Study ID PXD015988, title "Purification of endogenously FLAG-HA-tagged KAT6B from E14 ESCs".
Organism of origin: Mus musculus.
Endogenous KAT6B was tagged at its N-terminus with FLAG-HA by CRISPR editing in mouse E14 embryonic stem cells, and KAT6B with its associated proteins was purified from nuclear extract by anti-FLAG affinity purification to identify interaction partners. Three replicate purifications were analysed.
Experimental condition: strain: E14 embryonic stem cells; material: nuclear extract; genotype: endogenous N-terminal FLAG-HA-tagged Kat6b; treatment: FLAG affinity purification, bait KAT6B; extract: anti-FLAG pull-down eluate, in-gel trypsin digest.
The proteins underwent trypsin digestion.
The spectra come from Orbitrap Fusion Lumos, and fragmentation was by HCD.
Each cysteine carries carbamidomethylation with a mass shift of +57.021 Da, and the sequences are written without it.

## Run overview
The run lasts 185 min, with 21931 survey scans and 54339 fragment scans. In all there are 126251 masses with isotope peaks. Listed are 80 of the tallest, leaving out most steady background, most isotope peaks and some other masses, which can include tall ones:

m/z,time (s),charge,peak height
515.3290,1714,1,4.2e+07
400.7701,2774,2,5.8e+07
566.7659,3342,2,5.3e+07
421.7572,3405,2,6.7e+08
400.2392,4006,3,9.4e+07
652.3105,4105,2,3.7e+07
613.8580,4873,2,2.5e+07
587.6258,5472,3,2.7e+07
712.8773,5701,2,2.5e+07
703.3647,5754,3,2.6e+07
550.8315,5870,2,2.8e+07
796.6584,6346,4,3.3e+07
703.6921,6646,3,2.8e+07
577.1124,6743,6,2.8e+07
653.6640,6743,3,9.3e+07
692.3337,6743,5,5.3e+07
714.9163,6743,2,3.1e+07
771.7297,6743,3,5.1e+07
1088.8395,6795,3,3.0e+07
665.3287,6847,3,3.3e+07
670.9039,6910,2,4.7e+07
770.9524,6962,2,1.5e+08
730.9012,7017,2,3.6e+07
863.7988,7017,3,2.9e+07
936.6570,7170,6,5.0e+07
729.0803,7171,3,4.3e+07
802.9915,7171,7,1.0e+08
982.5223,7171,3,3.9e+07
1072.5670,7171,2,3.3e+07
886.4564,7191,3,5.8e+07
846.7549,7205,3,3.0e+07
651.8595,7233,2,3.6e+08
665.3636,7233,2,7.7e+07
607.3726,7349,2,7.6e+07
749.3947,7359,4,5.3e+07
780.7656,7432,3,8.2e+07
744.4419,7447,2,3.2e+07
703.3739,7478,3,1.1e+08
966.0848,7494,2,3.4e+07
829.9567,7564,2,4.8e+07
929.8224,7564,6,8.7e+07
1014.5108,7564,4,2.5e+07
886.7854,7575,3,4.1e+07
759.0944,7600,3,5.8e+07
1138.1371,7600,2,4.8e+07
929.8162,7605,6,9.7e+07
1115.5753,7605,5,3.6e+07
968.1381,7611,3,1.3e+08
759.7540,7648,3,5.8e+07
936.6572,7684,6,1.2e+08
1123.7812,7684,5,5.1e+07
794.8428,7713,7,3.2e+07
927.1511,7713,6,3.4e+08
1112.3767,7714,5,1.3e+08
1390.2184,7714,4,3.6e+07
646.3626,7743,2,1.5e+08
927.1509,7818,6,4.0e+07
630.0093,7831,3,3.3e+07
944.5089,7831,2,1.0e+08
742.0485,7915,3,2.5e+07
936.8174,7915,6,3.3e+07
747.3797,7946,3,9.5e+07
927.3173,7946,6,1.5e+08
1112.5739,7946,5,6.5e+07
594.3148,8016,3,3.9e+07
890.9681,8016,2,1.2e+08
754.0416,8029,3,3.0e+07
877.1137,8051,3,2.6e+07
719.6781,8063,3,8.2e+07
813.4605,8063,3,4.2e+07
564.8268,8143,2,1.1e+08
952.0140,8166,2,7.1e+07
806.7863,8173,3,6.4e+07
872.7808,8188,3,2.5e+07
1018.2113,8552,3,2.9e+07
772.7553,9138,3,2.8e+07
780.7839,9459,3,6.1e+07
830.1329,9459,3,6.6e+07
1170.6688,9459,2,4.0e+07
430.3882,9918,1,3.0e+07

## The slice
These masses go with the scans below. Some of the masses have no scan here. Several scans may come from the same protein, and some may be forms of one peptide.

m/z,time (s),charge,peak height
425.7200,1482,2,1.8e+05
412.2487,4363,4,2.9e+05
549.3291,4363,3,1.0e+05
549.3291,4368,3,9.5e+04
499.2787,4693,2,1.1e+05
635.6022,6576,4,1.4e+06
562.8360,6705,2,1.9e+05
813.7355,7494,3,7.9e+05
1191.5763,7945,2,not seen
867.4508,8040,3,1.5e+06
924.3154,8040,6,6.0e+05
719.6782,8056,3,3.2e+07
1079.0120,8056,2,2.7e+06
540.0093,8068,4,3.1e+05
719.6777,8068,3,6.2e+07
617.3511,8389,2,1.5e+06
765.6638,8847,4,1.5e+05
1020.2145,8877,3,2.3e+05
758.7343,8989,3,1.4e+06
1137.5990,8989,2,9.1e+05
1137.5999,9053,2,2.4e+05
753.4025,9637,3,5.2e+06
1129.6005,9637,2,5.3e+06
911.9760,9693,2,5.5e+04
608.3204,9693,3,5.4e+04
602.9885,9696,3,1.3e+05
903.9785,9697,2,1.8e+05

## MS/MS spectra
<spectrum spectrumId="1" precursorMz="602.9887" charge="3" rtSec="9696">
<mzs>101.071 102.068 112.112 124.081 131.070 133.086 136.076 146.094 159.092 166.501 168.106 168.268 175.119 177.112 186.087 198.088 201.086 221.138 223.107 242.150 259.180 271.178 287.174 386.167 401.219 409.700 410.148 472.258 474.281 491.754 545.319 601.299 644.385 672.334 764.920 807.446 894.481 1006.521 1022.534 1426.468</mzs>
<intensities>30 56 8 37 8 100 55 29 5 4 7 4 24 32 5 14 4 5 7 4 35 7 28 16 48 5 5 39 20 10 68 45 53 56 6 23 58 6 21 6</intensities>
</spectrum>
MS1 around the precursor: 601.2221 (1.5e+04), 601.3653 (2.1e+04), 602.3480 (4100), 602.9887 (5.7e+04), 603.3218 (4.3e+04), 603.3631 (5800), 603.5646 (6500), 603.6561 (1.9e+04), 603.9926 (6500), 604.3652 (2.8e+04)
Marked peaks: [(175.119, "y1 +R"), (474.281, "y3 +WL"), (545.319, "y4 +A"), (644.385, "y5 +V"), (807.446, "y6 +Y"), (894.481, "y7 +S"), (1022.534, "y8 +Q"), (287.174, "b2 +[Delta:H(2)C(2)]-FL"), (401.219, "b3 +N"), (472.258, "b4 +A"), (601.299, "b5 +E"), (672.334, "b6 +A"), (271.178, "y2-NH3"), (146.094, "a1"), (259.180, "a2"), (186.087, "internal NA"), (201.086, "internal AE"), (242.150, "internal LQ"), (386.167, "internal NAEA"), (101.071, "Q immonium"), (136.076, "Y immonium"), (159.092, "W immonium")]
Sequences that fit: {"[Delta:H(2)C(2)]-FLNAEALQSYVAWLR": "high, 90%"}
From: Myb-binding protein 1A (Mybbp1a, Q7TPV4)

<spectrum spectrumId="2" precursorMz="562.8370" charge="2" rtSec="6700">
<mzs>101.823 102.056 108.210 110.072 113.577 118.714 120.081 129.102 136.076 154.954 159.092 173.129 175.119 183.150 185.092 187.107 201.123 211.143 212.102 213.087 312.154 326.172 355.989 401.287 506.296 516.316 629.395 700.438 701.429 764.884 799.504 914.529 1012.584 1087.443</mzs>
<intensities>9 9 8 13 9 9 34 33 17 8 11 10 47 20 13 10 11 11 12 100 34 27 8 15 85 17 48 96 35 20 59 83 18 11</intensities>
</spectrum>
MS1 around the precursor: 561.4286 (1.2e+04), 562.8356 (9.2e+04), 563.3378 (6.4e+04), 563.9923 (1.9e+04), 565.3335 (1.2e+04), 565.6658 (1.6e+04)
Marked peaks: [(175.119, "y1 +R"), (401.287, "y3 +LL"), (516.316, "y4 +D"), (629.395, "y5 +L"), (700.438, "y6 +A"), (799.504, "y7 +V"), (914.529, "y8 +N[Deamidated]"), (506.296, "y9^2 +P"), (211.143, "b2 +LP"), (326.172, "b3 +N[Deamidated]"), (183.150, "a2"), (185.092, "internal PN[Deamidated]-CO"), (213.087, "internal PN[Deamidated]"), (312.154, "internal PN[Deamidated]V")]
Sequences that fit: {"LPN[Deamidated]VALDLLR": "very high, 99%"}
From: Myb-binding protein 1A (Mybbp1a, Q7TPV4)

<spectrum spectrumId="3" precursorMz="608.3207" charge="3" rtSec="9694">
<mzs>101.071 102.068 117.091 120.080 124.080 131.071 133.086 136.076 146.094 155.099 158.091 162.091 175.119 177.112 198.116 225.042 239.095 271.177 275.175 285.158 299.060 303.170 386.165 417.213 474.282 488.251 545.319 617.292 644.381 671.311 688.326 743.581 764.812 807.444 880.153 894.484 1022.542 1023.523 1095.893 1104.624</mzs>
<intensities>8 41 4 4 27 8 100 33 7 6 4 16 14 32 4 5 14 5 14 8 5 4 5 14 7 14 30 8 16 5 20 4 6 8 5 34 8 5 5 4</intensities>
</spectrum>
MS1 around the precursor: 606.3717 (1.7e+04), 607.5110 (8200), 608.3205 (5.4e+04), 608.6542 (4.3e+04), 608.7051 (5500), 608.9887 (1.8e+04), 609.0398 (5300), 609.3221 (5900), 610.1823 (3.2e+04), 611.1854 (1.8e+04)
Against scan 1, the neutral mass is about 16.00 Da heavier. The peaks in common include scan 1's y1, y3, y4, y5, y6, y7 and y8. Shifted by that mass: scan 1's b2 to 303.170, b3 to 417.213, b4 to 488.251, b5 to 617.292, b6 to 688.326.
Marked peaks: [(175.119, "y1 +R"), (474.282, "y3 +WL"), (545.319, "y4 +A"), (644.381, "y5 +V"), (807.444, "y6 +Y"), (894.484, "y7 +S"), (1022.542, "y8 +Q"), (303.170, "b2 +[Acetyl]-FL"), (417.213, "b3 +N"), (488.251, "b4 +A"), (617.292, "b5 +E"), (688.326, "b6 +A"), (158.091, "y1-NH3"), (271.177, "y2-NH3"), (285.158, "b2-H2O"), (162.091, "a1"), (275.175, "a2"), (386.165, "internal NAEA"), (101.071, "Q immonium"), (120.080, "F immonium"), (136.076, "Y immonium")]
Sequences that fit: {"[Acetyl]-FLNAEALQSYVAWLR": "high, 90%"}
From: Myb-binding protein 1A (Mybbp1a, Q7TPV4)

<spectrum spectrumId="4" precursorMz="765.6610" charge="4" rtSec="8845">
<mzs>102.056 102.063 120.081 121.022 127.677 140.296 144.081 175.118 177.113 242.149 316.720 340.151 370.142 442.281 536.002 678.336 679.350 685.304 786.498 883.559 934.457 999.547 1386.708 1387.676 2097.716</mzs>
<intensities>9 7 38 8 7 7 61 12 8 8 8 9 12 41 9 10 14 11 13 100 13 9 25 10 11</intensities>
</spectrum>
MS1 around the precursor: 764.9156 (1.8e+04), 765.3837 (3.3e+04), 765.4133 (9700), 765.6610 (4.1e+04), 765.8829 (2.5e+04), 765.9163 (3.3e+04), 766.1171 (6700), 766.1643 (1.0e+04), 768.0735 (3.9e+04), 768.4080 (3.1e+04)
Marked peaks: [(786.498, "y7"), (883.559, "y8 +P"), (442.281, "y8^2"), (999.547, "b9"), (679.350, "b13^2"), (120.081, "F immonium")]
Sequences that fit: {"VPTKLESLMGSVDLFSEDN[Deamidated]IPSLVNILK": "very low, 35%", "VPTKLESLMGSVDLFSEDNIPSLVNILK picked at isotope +1": "very low, 25%", "anything else": "low, 40%"}
Deamidation and a 13C precursor both add about 1 Da.
From: Myb-binding protein 1A (Mybbp1a, Q7TPV4), if the peptide is right

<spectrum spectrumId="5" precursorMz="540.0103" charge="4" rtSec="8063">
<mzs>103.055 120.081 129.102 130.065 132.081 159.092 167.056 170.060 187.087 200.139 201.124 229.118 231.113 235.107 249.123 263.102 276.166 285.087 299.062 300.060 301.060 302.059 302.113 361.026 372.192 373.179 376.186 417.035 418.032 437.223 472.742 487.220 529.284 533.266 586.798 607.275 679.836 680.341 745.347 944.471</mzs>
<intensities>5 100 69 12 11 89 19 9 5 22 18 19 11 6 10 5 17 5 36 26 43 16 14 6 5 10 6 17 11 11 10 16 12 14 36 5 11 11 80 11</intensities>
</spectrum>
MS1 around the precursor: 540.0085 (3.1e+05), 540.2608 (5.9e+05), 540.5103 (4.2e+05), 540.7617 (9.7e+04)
Marked peaks: [(276.166, "y2 +TR"), (533.266, "y4 +QE"), (745.347, "y6 +PD"), (373.179, "y6^2"), (437.223, "y7^2 +K"), (944.471, "y8 +A"), (472.742, "y8^2"), (529.284, "y9^2 +I"), (586.798, "y10^2 +D"), (679.836, "y11^2 +W"), (372.192, "b3-H2O"), (487.220, "b4-H2O"), (249.123, "a2"), (200.139, "internal AK"), (201.124, "internal LD-CO"), (229.118, "internal LD"), (235.107, "internal DF-CO"), (263.102, "internal DF"), (302.113, "internal WD"), (376.186, "internal FLD"), (120.081, "F immonium"), (159.092, "W immonium"), (680.341, "y11^2 iso1")]
Sequences that fit: {"EFLDFFWDIAKPDQETR": "very high, 99%"}
From: Myb-binding protein 1A (Mybbp1a, Q7TPV4)

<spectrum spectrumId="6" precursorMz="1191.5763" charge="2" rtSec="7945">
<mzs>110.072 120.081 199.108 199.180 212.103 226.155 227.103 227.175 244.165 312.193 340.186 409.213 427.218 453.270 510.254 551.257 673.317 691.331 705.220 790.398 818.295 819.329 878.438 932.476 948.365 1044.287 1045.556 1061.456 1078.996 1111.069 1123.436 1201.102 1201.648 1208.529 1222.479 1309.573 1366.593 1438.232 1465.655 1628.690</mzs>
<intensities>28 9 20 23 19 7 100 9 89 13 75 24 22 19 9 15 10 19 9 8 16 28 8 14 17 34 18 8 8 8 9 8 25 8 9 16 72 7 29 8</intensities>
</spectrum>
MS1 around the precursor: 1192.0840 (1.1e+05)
Marked peaks: [(244.165, "y2 +PK"), (819.329, "y7"), (948.365, "y8 +E"), (1061.456, "y9 +L"), (1208.529, "y10 +F"), (1309.573, "y11 +T"), (1366.593, "y12 +G"), (1465.655, "y13 +V"), (227.175, "b2 +II"), (453.270, "b4 +PE"), (226.155, "y2-H2O"), (199.180, "a2"), (340.186, "internal IPE"), (427.218, "internal PEIS"), (691.331, "internal PEISTY"), (120.081, "F immonium")]
Sequences that fit: {"IIPEISTYVGTFLEGCQDDPK": "very high, 99%"}
From: Myb-binding protein 1A (Mybbp1a, Q7TPV4)

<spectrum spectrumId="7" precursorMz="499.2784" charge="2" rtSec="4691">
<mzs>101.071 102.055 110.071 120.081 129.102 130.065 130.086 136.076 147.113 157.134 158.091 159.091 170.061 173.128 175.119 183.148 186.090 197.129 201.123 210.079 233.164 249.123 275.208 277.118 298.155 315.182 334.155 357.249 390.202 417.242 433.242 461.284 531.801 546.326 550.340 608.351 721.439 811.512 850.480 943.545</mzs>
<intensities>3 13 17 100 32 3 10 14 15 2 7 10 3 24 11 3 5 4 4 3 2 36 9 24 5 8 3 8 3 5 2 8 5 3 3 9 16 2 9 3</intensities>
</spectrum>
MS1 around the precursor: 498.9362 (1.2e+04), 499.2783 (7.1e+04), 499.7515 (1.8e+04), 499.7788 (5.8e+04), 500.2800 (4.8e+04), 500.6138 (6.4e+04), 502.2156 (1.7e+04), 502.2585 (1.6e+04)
Marked peaks: [(147.113, "y1 +K"), (275.208, "y2 +K"), (461.284, "y3 +W"), (608.351, "y4 +F"), (721.439, "y5 +L"), (850.480, "y6 +E"), (277.118, "b2 +FE"), (390.202, "b3 +L"), (129.102, "y1-H2O"), (130.086, "y1-NH3"), (249.123, "a2"), (315.182, "internal WK"), (334.155, "internal FW"), (102.055, "E immonium"), (120.081, "F immonium"), (159.091, "W immonium")]
Sequences that fit: {"FELFWKK": "very high, 99%"}
From: Myb-binding protein 1A (Mybbp1a, Q7TPV4)

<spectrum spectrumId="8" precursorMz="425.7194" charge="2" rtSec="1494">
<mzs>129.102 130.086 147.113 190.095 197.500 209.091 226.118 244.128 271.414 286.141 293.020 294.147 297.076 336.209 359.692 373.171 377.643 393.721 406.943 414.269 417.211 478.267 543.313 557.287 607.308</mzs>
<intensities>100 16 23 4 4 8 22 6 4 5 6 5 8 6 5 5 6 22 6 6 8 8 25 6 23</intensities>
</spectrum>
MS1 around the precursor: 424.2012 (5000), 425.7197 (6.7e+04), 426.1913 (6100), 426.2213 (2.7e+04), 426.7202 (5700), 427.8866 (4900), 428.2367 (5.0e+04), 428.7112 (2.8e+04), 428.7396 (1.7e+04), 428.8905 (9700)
Marked peaks: [(147.113, "y1 +K"), (294.147, "y2 +M[Oxidation]"), (478.267, "y4 +AL"), (607.308, "y5 +E"), (244.128, "b2 +DK"), (373.171, "b3 +E"), (557.287, "b5 +AL"), (129.102, "y1-H2O"), (130.086, "y1-NH3"), (414.269, "y4-CH4SO"), (543.313, "y5-CH4SO"), (359.692, "y6-NH3^2"), (226.118, "b2-H2O"), (393.721, "prec-CH4SO^2"), (417.211, "prec-NH3^2")]
Sequences that fit: {"DKEALM[Oxidation]K": "very high, 99%"}
From: Myb-binding protein 1A (Mybbp1a, Q7TPV4)

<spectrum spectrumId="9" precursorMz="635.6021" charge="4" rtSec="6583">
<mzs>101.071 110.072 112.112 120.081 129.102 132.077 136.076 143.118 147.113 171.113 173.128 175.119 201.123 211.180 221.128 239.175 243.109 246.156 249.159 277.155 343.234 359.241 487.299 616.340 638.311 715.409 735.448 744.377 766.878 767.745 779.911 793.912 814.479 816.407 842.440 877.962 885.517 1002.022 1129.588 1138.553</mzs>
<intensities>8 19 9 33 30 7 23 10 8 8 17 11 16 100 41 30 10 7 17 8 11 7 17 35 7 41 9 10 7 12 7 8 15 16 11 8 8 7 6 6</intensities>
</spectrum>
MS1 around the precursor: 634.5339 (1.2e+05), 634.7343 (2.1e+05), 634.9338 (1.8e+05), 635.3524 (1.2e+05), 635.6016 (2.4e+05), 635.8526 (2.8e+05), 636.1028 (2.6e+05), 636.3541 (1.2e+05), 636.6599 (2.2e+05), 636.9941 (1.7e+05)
Marked peaks: [(175.119, "y1 +R"), (246.156, "y2 +A"), (359.241, "y3 +I"), (487.299, "y4 +Q"), (616.340, "y5 +E"), (715.409, "y6 +V"), (814.479, "y7 +V"), (885.517, "y8 +A"), (1129.588, "y10 +DE"), (767.745, "y20^3"), (239.175, "b2 +[Delta:H(2)C(2)]-LV"), (112.112, "a1"), (211.180, "a2"), (143.118, "internal AV-CO"), (171.113, "internal AV"), (173.128, "internal SL-CO"), (201.123, "internal SL"), (101.071, "Q immonium"), (110.072, "H immonium")]
Sequences that fit: {"[Delta:H(2)C(2)]-LVSLVDHLHLEKDEAVVEQIAR": "very low, 35%", "anything else": "moderate, 65%"}
From: Myb-binding protein 1A (Mybbp1a, Q7TPV4), if the peptide is right

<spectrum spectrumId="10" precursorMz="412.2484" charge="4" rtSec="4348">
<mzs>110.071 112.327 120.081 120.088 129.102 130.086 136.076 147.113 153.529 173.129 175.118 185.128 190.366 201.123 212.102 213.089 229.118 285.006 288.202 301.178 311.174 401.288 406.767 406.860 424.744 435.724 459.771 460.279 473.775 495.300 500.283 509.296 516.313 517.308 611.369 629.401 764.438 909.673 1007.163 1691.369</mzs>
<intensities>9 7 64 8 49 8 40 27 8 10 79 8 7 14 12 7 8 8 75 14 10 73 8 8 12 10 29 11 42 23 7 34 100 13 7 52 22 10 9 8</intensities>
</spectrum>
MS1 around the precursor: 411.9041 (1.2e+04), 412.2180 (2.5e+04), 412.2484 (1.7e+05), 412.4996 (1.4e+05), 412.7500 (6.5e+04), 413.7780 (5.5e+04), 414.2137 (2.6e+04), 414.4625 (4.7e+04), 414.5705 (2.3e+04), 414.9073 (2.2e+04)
Relative to scan 2, this peptide measures about 521.31 Da heavier. The peaks in common include scan 2's y1, y3, y4 and y5.
Marked peaks: [(175.118, "y1 +R"), (288.202, "y2 +L"), (401.288, "y3 +L"), (516.313, "y4 +D"), (629.401, "y5 +L"), (473.775, "b8^2"), (509.296, "b9^2 +A"), (500.283, "b9-H2O^2"), (185.128, "internal AL"), (201.123, "internal LD-CO"), (212.102, "internal PN"), (229.118, "internal LD"), (110.071, "H immonium")]
Sequences that fit: {"KEHKLPNVALDLLR": "high, 90%"}
From: Myb-binding protein 1A (Mybbp1a, Q7TPV4)

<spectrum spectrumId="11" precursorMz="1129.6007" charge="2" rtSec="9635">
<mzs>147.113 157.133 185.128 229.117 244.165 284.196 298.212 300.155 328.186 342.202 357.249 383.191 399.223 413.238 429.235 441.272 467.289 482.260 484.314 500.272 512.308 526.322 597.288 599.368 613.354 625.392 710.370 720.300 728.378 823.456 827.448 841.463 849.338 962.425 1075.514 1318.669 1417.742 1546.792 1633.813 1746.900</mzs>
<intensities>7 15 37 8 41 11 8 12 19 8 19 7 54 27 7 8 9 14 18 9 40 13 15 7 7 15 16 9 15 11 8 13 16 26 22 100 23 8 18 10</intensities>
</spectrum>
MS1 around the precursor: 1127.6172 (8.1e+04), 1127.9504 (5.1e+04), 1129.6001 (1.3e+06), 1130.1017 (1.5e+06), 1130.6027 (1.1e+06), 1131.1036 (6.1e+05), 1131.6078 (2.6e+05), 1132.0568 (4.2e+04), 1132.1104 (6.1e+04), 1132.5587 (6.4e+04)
Marked peaks: [(147.113, "y1 +K"), (244.165, "y2 +P"), (357.249, "y3 +L"), (1318.669, "y11"), (1417.742, "y12 +V"), (1546.792, "y13 +E"), (1633.813, "y14 +S"), (1746.900, "y15 +L"), (185.128, "b2 +AL"), (284.196, "b3 +V"), (399.223, "b4 +D"), (512.308, "b5 +I"), (625.392, "b6 +L"), (841.463, "b8 +SE"), (823.456, "b8-H2O"), (157.133, "a2"), (484.314, "a5"), (229.117, "internal DI"), (328.186, "internal LVD"), (342.202, "internal DIL"), (429.235, "internal DILS"), (441.272, "internal LVDI"), (720.300, "internal PESMFQ")]
Sequences that fit: {"ALVDILSEVPESMFQEILPK": "very high, 99%"}
From: Myb-binding protein 1A (Mybbp1a, Q7TPV4)

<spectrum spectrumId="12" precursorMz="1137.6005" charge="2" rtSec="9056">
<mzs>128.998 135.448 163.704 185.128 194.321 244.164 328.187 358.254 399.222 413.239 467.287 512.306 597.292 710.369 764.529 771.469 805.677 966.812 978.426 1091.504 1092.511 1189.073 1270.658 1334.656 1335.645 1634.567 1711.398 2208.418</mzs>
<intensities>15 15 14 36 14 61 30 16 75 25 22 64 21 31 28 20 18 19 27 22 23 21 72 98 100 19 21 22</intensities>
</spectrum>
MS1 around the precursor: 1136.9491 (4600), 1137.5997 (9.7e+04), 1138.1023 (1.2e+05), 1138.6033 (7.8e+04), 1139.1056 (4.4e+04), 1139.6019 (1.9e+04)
Compared with scan 11, this peptide measures about 16.00 Da heavier. Shared peaks include that scan's b2, b4, b5 and y2. Shifted by that mass: scan 11's y11 to 1334.656.
Marked peaks: [(244.164, "y2 +PK"), (1334.656, "y11"), (185.128, "b2 +AL"), (399.222, "b4 +VD"), (512.306, "b5 +I"), (1270.658, "y11-CH4SO"), (328.187, "internal LVD")]
Sequences that fit: {"ALVDILSEVPESM[Oxidation]FQEILPK": "high, 90%"}
From: Myb-binding protein 1A (Mybbp1a, Q7TPV4)

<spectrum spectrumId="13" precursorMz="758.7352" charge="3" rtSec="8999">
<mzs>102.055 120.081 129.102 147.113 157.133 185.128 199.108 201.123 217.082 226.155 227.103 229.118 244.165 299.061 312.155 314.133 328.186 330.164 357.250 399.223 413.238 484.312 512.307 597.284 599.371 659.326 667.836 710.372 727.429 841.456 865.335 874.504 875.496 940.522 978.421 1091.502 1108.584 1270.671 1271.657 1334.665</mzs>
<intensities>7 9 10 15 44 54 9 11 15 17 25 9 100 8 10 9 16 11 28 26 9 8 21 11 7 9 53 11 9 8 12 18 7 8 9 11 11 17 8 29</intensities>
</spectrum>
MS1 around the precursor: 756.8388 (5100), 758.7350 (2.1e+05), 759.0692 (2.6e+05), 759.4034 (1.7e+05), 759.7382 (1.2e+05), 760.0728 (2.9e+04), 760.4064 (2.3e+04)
Same neutral mass as scan 12, in a different charge state. Recurring here: scan 12's b2, b4, b5, y2 and y11.
Marked peaks: [(147.113, "y1 +K"), (244.165, "y2 +P"), (357.250, "y3 +L"), (599.371, "y5 +EI"), (727.429, "y6 +Q"), (874.504, "y7 +F"), (1334.665, "y11"), (667.836, "y11^2"), (185.128, "b2 +AL"), (399.223, "b4 +VD"), (512.307, "b5 +I"), (129.102, "y1-H2O"), (226.155, "y2-H2O"), (1270.671, "y11-CH4SO"), (659.326, "y11-NH3^2"), (157.133, "a2"), (484.312, "a5"), (199.108, "internal PE-CO"), (201.123, "internal LS"), (217.082, "internal SE"), (227.103, "internal PE"), (229.118, "internal DI"), (312.155, "internal LSE-H2O"), (314.133, "internal PES"), (328.186, "internal LVD"), (330.164, "internal LSE"), (102.055, "E immonium"), (120.081, "F immonium")]
Sequences that fit: {"ALVDILSEVPESM[Oxidation]FQEILPK": "very high, 99%"}
From: Myb-binding protein 1A (Mybbp1a, Q7TPV4)

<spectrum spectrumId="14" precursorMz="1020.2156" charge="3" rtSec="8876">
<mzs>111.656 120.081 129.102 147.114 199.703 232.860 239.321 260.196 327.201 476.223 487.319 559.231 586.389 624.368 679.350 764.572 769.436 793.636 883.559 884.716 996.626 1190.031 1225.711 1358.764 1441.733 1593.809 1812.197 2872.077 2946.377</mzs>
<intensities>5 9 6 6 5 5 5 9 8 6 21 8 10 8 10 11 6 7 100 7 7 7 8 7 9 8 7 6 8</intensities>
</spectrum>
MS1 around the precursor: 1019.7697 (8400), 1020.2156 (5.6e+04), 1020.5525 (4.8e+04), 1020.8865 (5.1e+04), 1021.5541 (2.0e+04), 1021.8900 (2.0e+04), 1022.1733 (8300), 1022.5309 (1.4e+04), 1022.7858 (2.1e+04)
Marked peaks: [(147.114, "y1 +K"), (260.196, "y2 +L"), (487.319, "y4 +NI"), (586.389, "y5 +V"), (883.559, "y8 +PSL"), (996.626, "y9 +I"), (1225.711, "y11 +DN"), (679.350, "b13^2"), (129.102, "y1-H2O"), (327.201, "internal PTK"), (624.368, "internal PSLVNI"), (120.081, "F immonium")]
Sequences that fit: {"VPTKLESLMGSVDLFSEDNIPSLVNILK": "high, 90%"}
From: Myb-binding protein 1A (Mybbp1a, Q7TPV4)

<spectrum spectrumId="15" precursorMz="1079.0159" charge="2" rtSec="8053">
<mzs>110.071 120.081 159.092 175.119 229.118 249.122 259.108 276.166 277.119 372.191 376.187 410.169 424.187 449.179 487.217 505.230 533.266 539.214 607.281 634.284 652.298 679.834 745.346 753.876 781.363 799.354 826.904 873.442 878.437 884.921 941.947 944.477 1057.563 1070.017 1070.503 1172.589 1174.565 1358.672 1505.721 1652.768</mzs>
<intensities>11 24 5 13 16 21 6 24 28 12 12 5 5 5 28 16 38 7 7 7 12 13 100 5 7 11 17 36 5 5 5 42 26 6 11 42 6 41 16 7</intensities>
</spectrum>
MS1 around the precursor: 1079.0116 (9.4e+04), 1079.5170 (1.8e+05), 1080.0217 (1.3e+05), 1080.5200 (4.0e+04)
The same neutral mass as scan 5, in a different charge state and at about the same time. The peaks in common include that scan's y2, y4, y6, y8 and y11^2.
Marked peaks: [(175.119, "y1 +R"), (276.166, "y2 +T"), (533.266, "y4 +QE"), (745.346, "y6 +PD"), (873.442, "y7 +K"), (944.477, "y8 +A"), (1057.563, "y9 +I"), (1172.589, "y10 +D"), (1358.672, "y11 +W"), (679.834, "y11^2"), (1505.721, "y12 +F"), (826.904, "y13^2 +F"), (277.119, "b2 +EF"), (505.230, "b4 +LD"), (652.298, "b5 +F"), (799.354, "b6 +F"), (259.108, "b2-H2O"), (372.191, "b3-H2O"), (487.217, "b4-H2O"), (634.284, "b5-H2O"), (781.363, "b6-H2O"), (249.122, "a2"), (1070.017, "prec-H2O^2"), (1070.503, "prec-NH3^2"), (229.118, "internal LD"), (376.187, "internal FLD"), (410.169, "internal DFF"), (449.179, "internal FWD"), (120.081, "F immonium"), (159.092, "W immonium")]
Sequences that fit: {"EFLDFFWDIAKPDQETR": "very high, 99%"}
From: Myb-binding protein 1A (Mybbp1a, Q7TPV4)

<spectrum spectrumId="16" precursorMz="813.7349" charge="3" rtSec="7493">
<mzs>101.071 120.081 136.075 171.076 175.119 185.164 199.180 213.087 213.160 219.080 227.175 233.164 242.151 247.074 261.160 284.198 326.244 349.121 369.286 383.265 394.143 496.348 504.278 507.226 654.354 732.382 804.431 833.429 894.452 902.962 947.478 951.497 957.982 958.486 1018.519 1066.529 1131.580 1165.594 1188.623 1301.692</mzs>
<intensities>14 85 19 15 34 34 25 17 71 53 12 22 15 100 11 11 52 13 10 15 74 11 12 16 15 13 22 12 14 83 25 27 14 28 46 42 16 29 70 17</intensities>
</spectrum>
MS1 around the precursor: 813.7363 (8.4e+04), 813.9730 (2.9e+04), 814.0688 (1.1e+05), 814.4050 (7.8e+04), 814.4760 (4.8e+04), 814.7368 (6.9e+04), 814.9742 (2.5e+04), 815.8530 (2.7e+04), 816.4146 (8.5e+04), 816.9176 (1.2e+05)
Marked peaks: [(175.119, "y1 +R"), (804.431, "y7"), (951.497, "y8 +F"), (1066.529, "y9 +D"), (1165.594, "y10 +V"), (902.962, "y16^2"), (247.074, "b2 +DM"), (394.143, "b3 +F"), (507.226, "b4 +L"), (894.452, "y16-NH3^2"), (957.982, "y17-H2O^2"), (958.486, "y17-NH3^2"), (219.080, "a2"), (185.164, "internal LV-CO"), (213.087, "internal PD"), (213.160, "internal LV"), (233.164, "internal FL-CO"), (242.151, "internal LQ"), (261.160, "internal FL"), (101.071, "Q immonium"), (120.081, "F immonium")]
Sequences that fit: {"DMFLQPDLNSLVDFSTANQKR": "high, 90%"}
From: Myb-binding protein 1A (Mybbp1a, Q7TPV4)

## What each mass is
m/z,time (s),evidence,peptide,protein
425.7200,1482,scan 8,DKEALM[Oxidation]K,Mybbp1a
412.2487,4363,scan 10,KEHKLPNVALDLLR,Mybbp1a
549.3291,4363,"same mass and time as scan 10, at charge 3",KEHKLPNVALDLLR,Mybbp1a
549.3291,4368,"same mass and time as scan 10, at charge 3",KEHKLPNVALDLLR,Mybbp1a
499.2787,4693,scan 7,FELFWKK,Mybbp1a
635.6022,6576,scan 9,[Delta:H(2)C(2)]-LVSLVDHLHLEKDEAVVEQIAR (only a guess),"Mybbp1a, if the peptide is right"
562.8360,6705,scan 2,LPN[Deamidated]VALDLLR,Mybbp1a
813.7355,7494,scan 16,DMFLQPDLNSLVDFSTANQKR,Mybbp1a
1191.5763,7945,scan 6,IIPEISTYVGTFLEGCQDDPK,Mybbp1a
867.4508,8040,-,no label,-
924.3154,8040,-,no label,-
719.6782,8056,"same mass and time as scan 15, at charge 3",EFLDFFWDIAKPDQETR,Mybbp1a
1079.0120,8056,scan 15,EFLDFFWDIAKPDQETR,Mybbp1a
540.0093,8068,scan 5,EFLDFFWDIAKPDQETR,Mybbp1a
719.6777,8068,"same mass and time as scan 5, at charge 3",EFLDFFWDIAKPDQETR,Mybbp1a
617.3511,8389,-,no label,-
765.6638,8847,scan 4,VPTKLESLMGSVDLFSEDN[Deamidated]IPSLVNILK (only a guess),"Mybbp1a, if the peptide is right"
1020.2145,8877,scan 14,VPTKLESLMGSVDLFSEDNIPSLVNILK,Mybbp1a
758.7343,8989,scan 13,ALVDILSEVPESM[Oxidation]FQEILPK,Mybbp1a
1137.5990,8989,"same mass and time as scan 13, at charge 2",ALVDILSEVPESM[Oxidation]FQEILPK,Mybbp1a
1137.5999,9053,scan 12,ALVDILSEVPESM[Oxidation]FQEILPK,Mybbp1a
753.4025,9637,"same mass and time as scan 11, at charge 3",ALVDILSEVPESMFQEILPK,Mybbp1a
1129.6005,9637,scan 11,ALVDILSEVPESMFQEILPK,Mybbp1a
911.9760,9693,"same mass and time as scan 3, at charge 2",[Acetyl]-FLNAEALQSYVAWLR,Mybbp1a
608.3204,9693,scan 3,[Acetyl]-FLNAEALQSYVAWLR,Mybbp1a
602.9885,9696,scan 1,[Delta:H(2)C(2)]-FLNAEALQSYVAWLR,Mybbp1a
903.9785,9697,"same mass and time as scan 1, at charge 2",[Delta:H(2)C(2)]-FLNAEALQSYVAWLR,Mybbp1a

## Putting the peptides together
- Scans 1, 2, 3, 5, 6, 7, 8, 10, 11, 12, 13, 14, 15 and 16: 10 peptides of Myb-binding protein 1A (Mybbp1a, Q7TPV4). These scans cover residues 32-48, 150-156, 178-197, 223-250, 258-271, 279-285, 346-366 and 395-430 of its 1344 residues. Scans 4 and 9 may belong here too.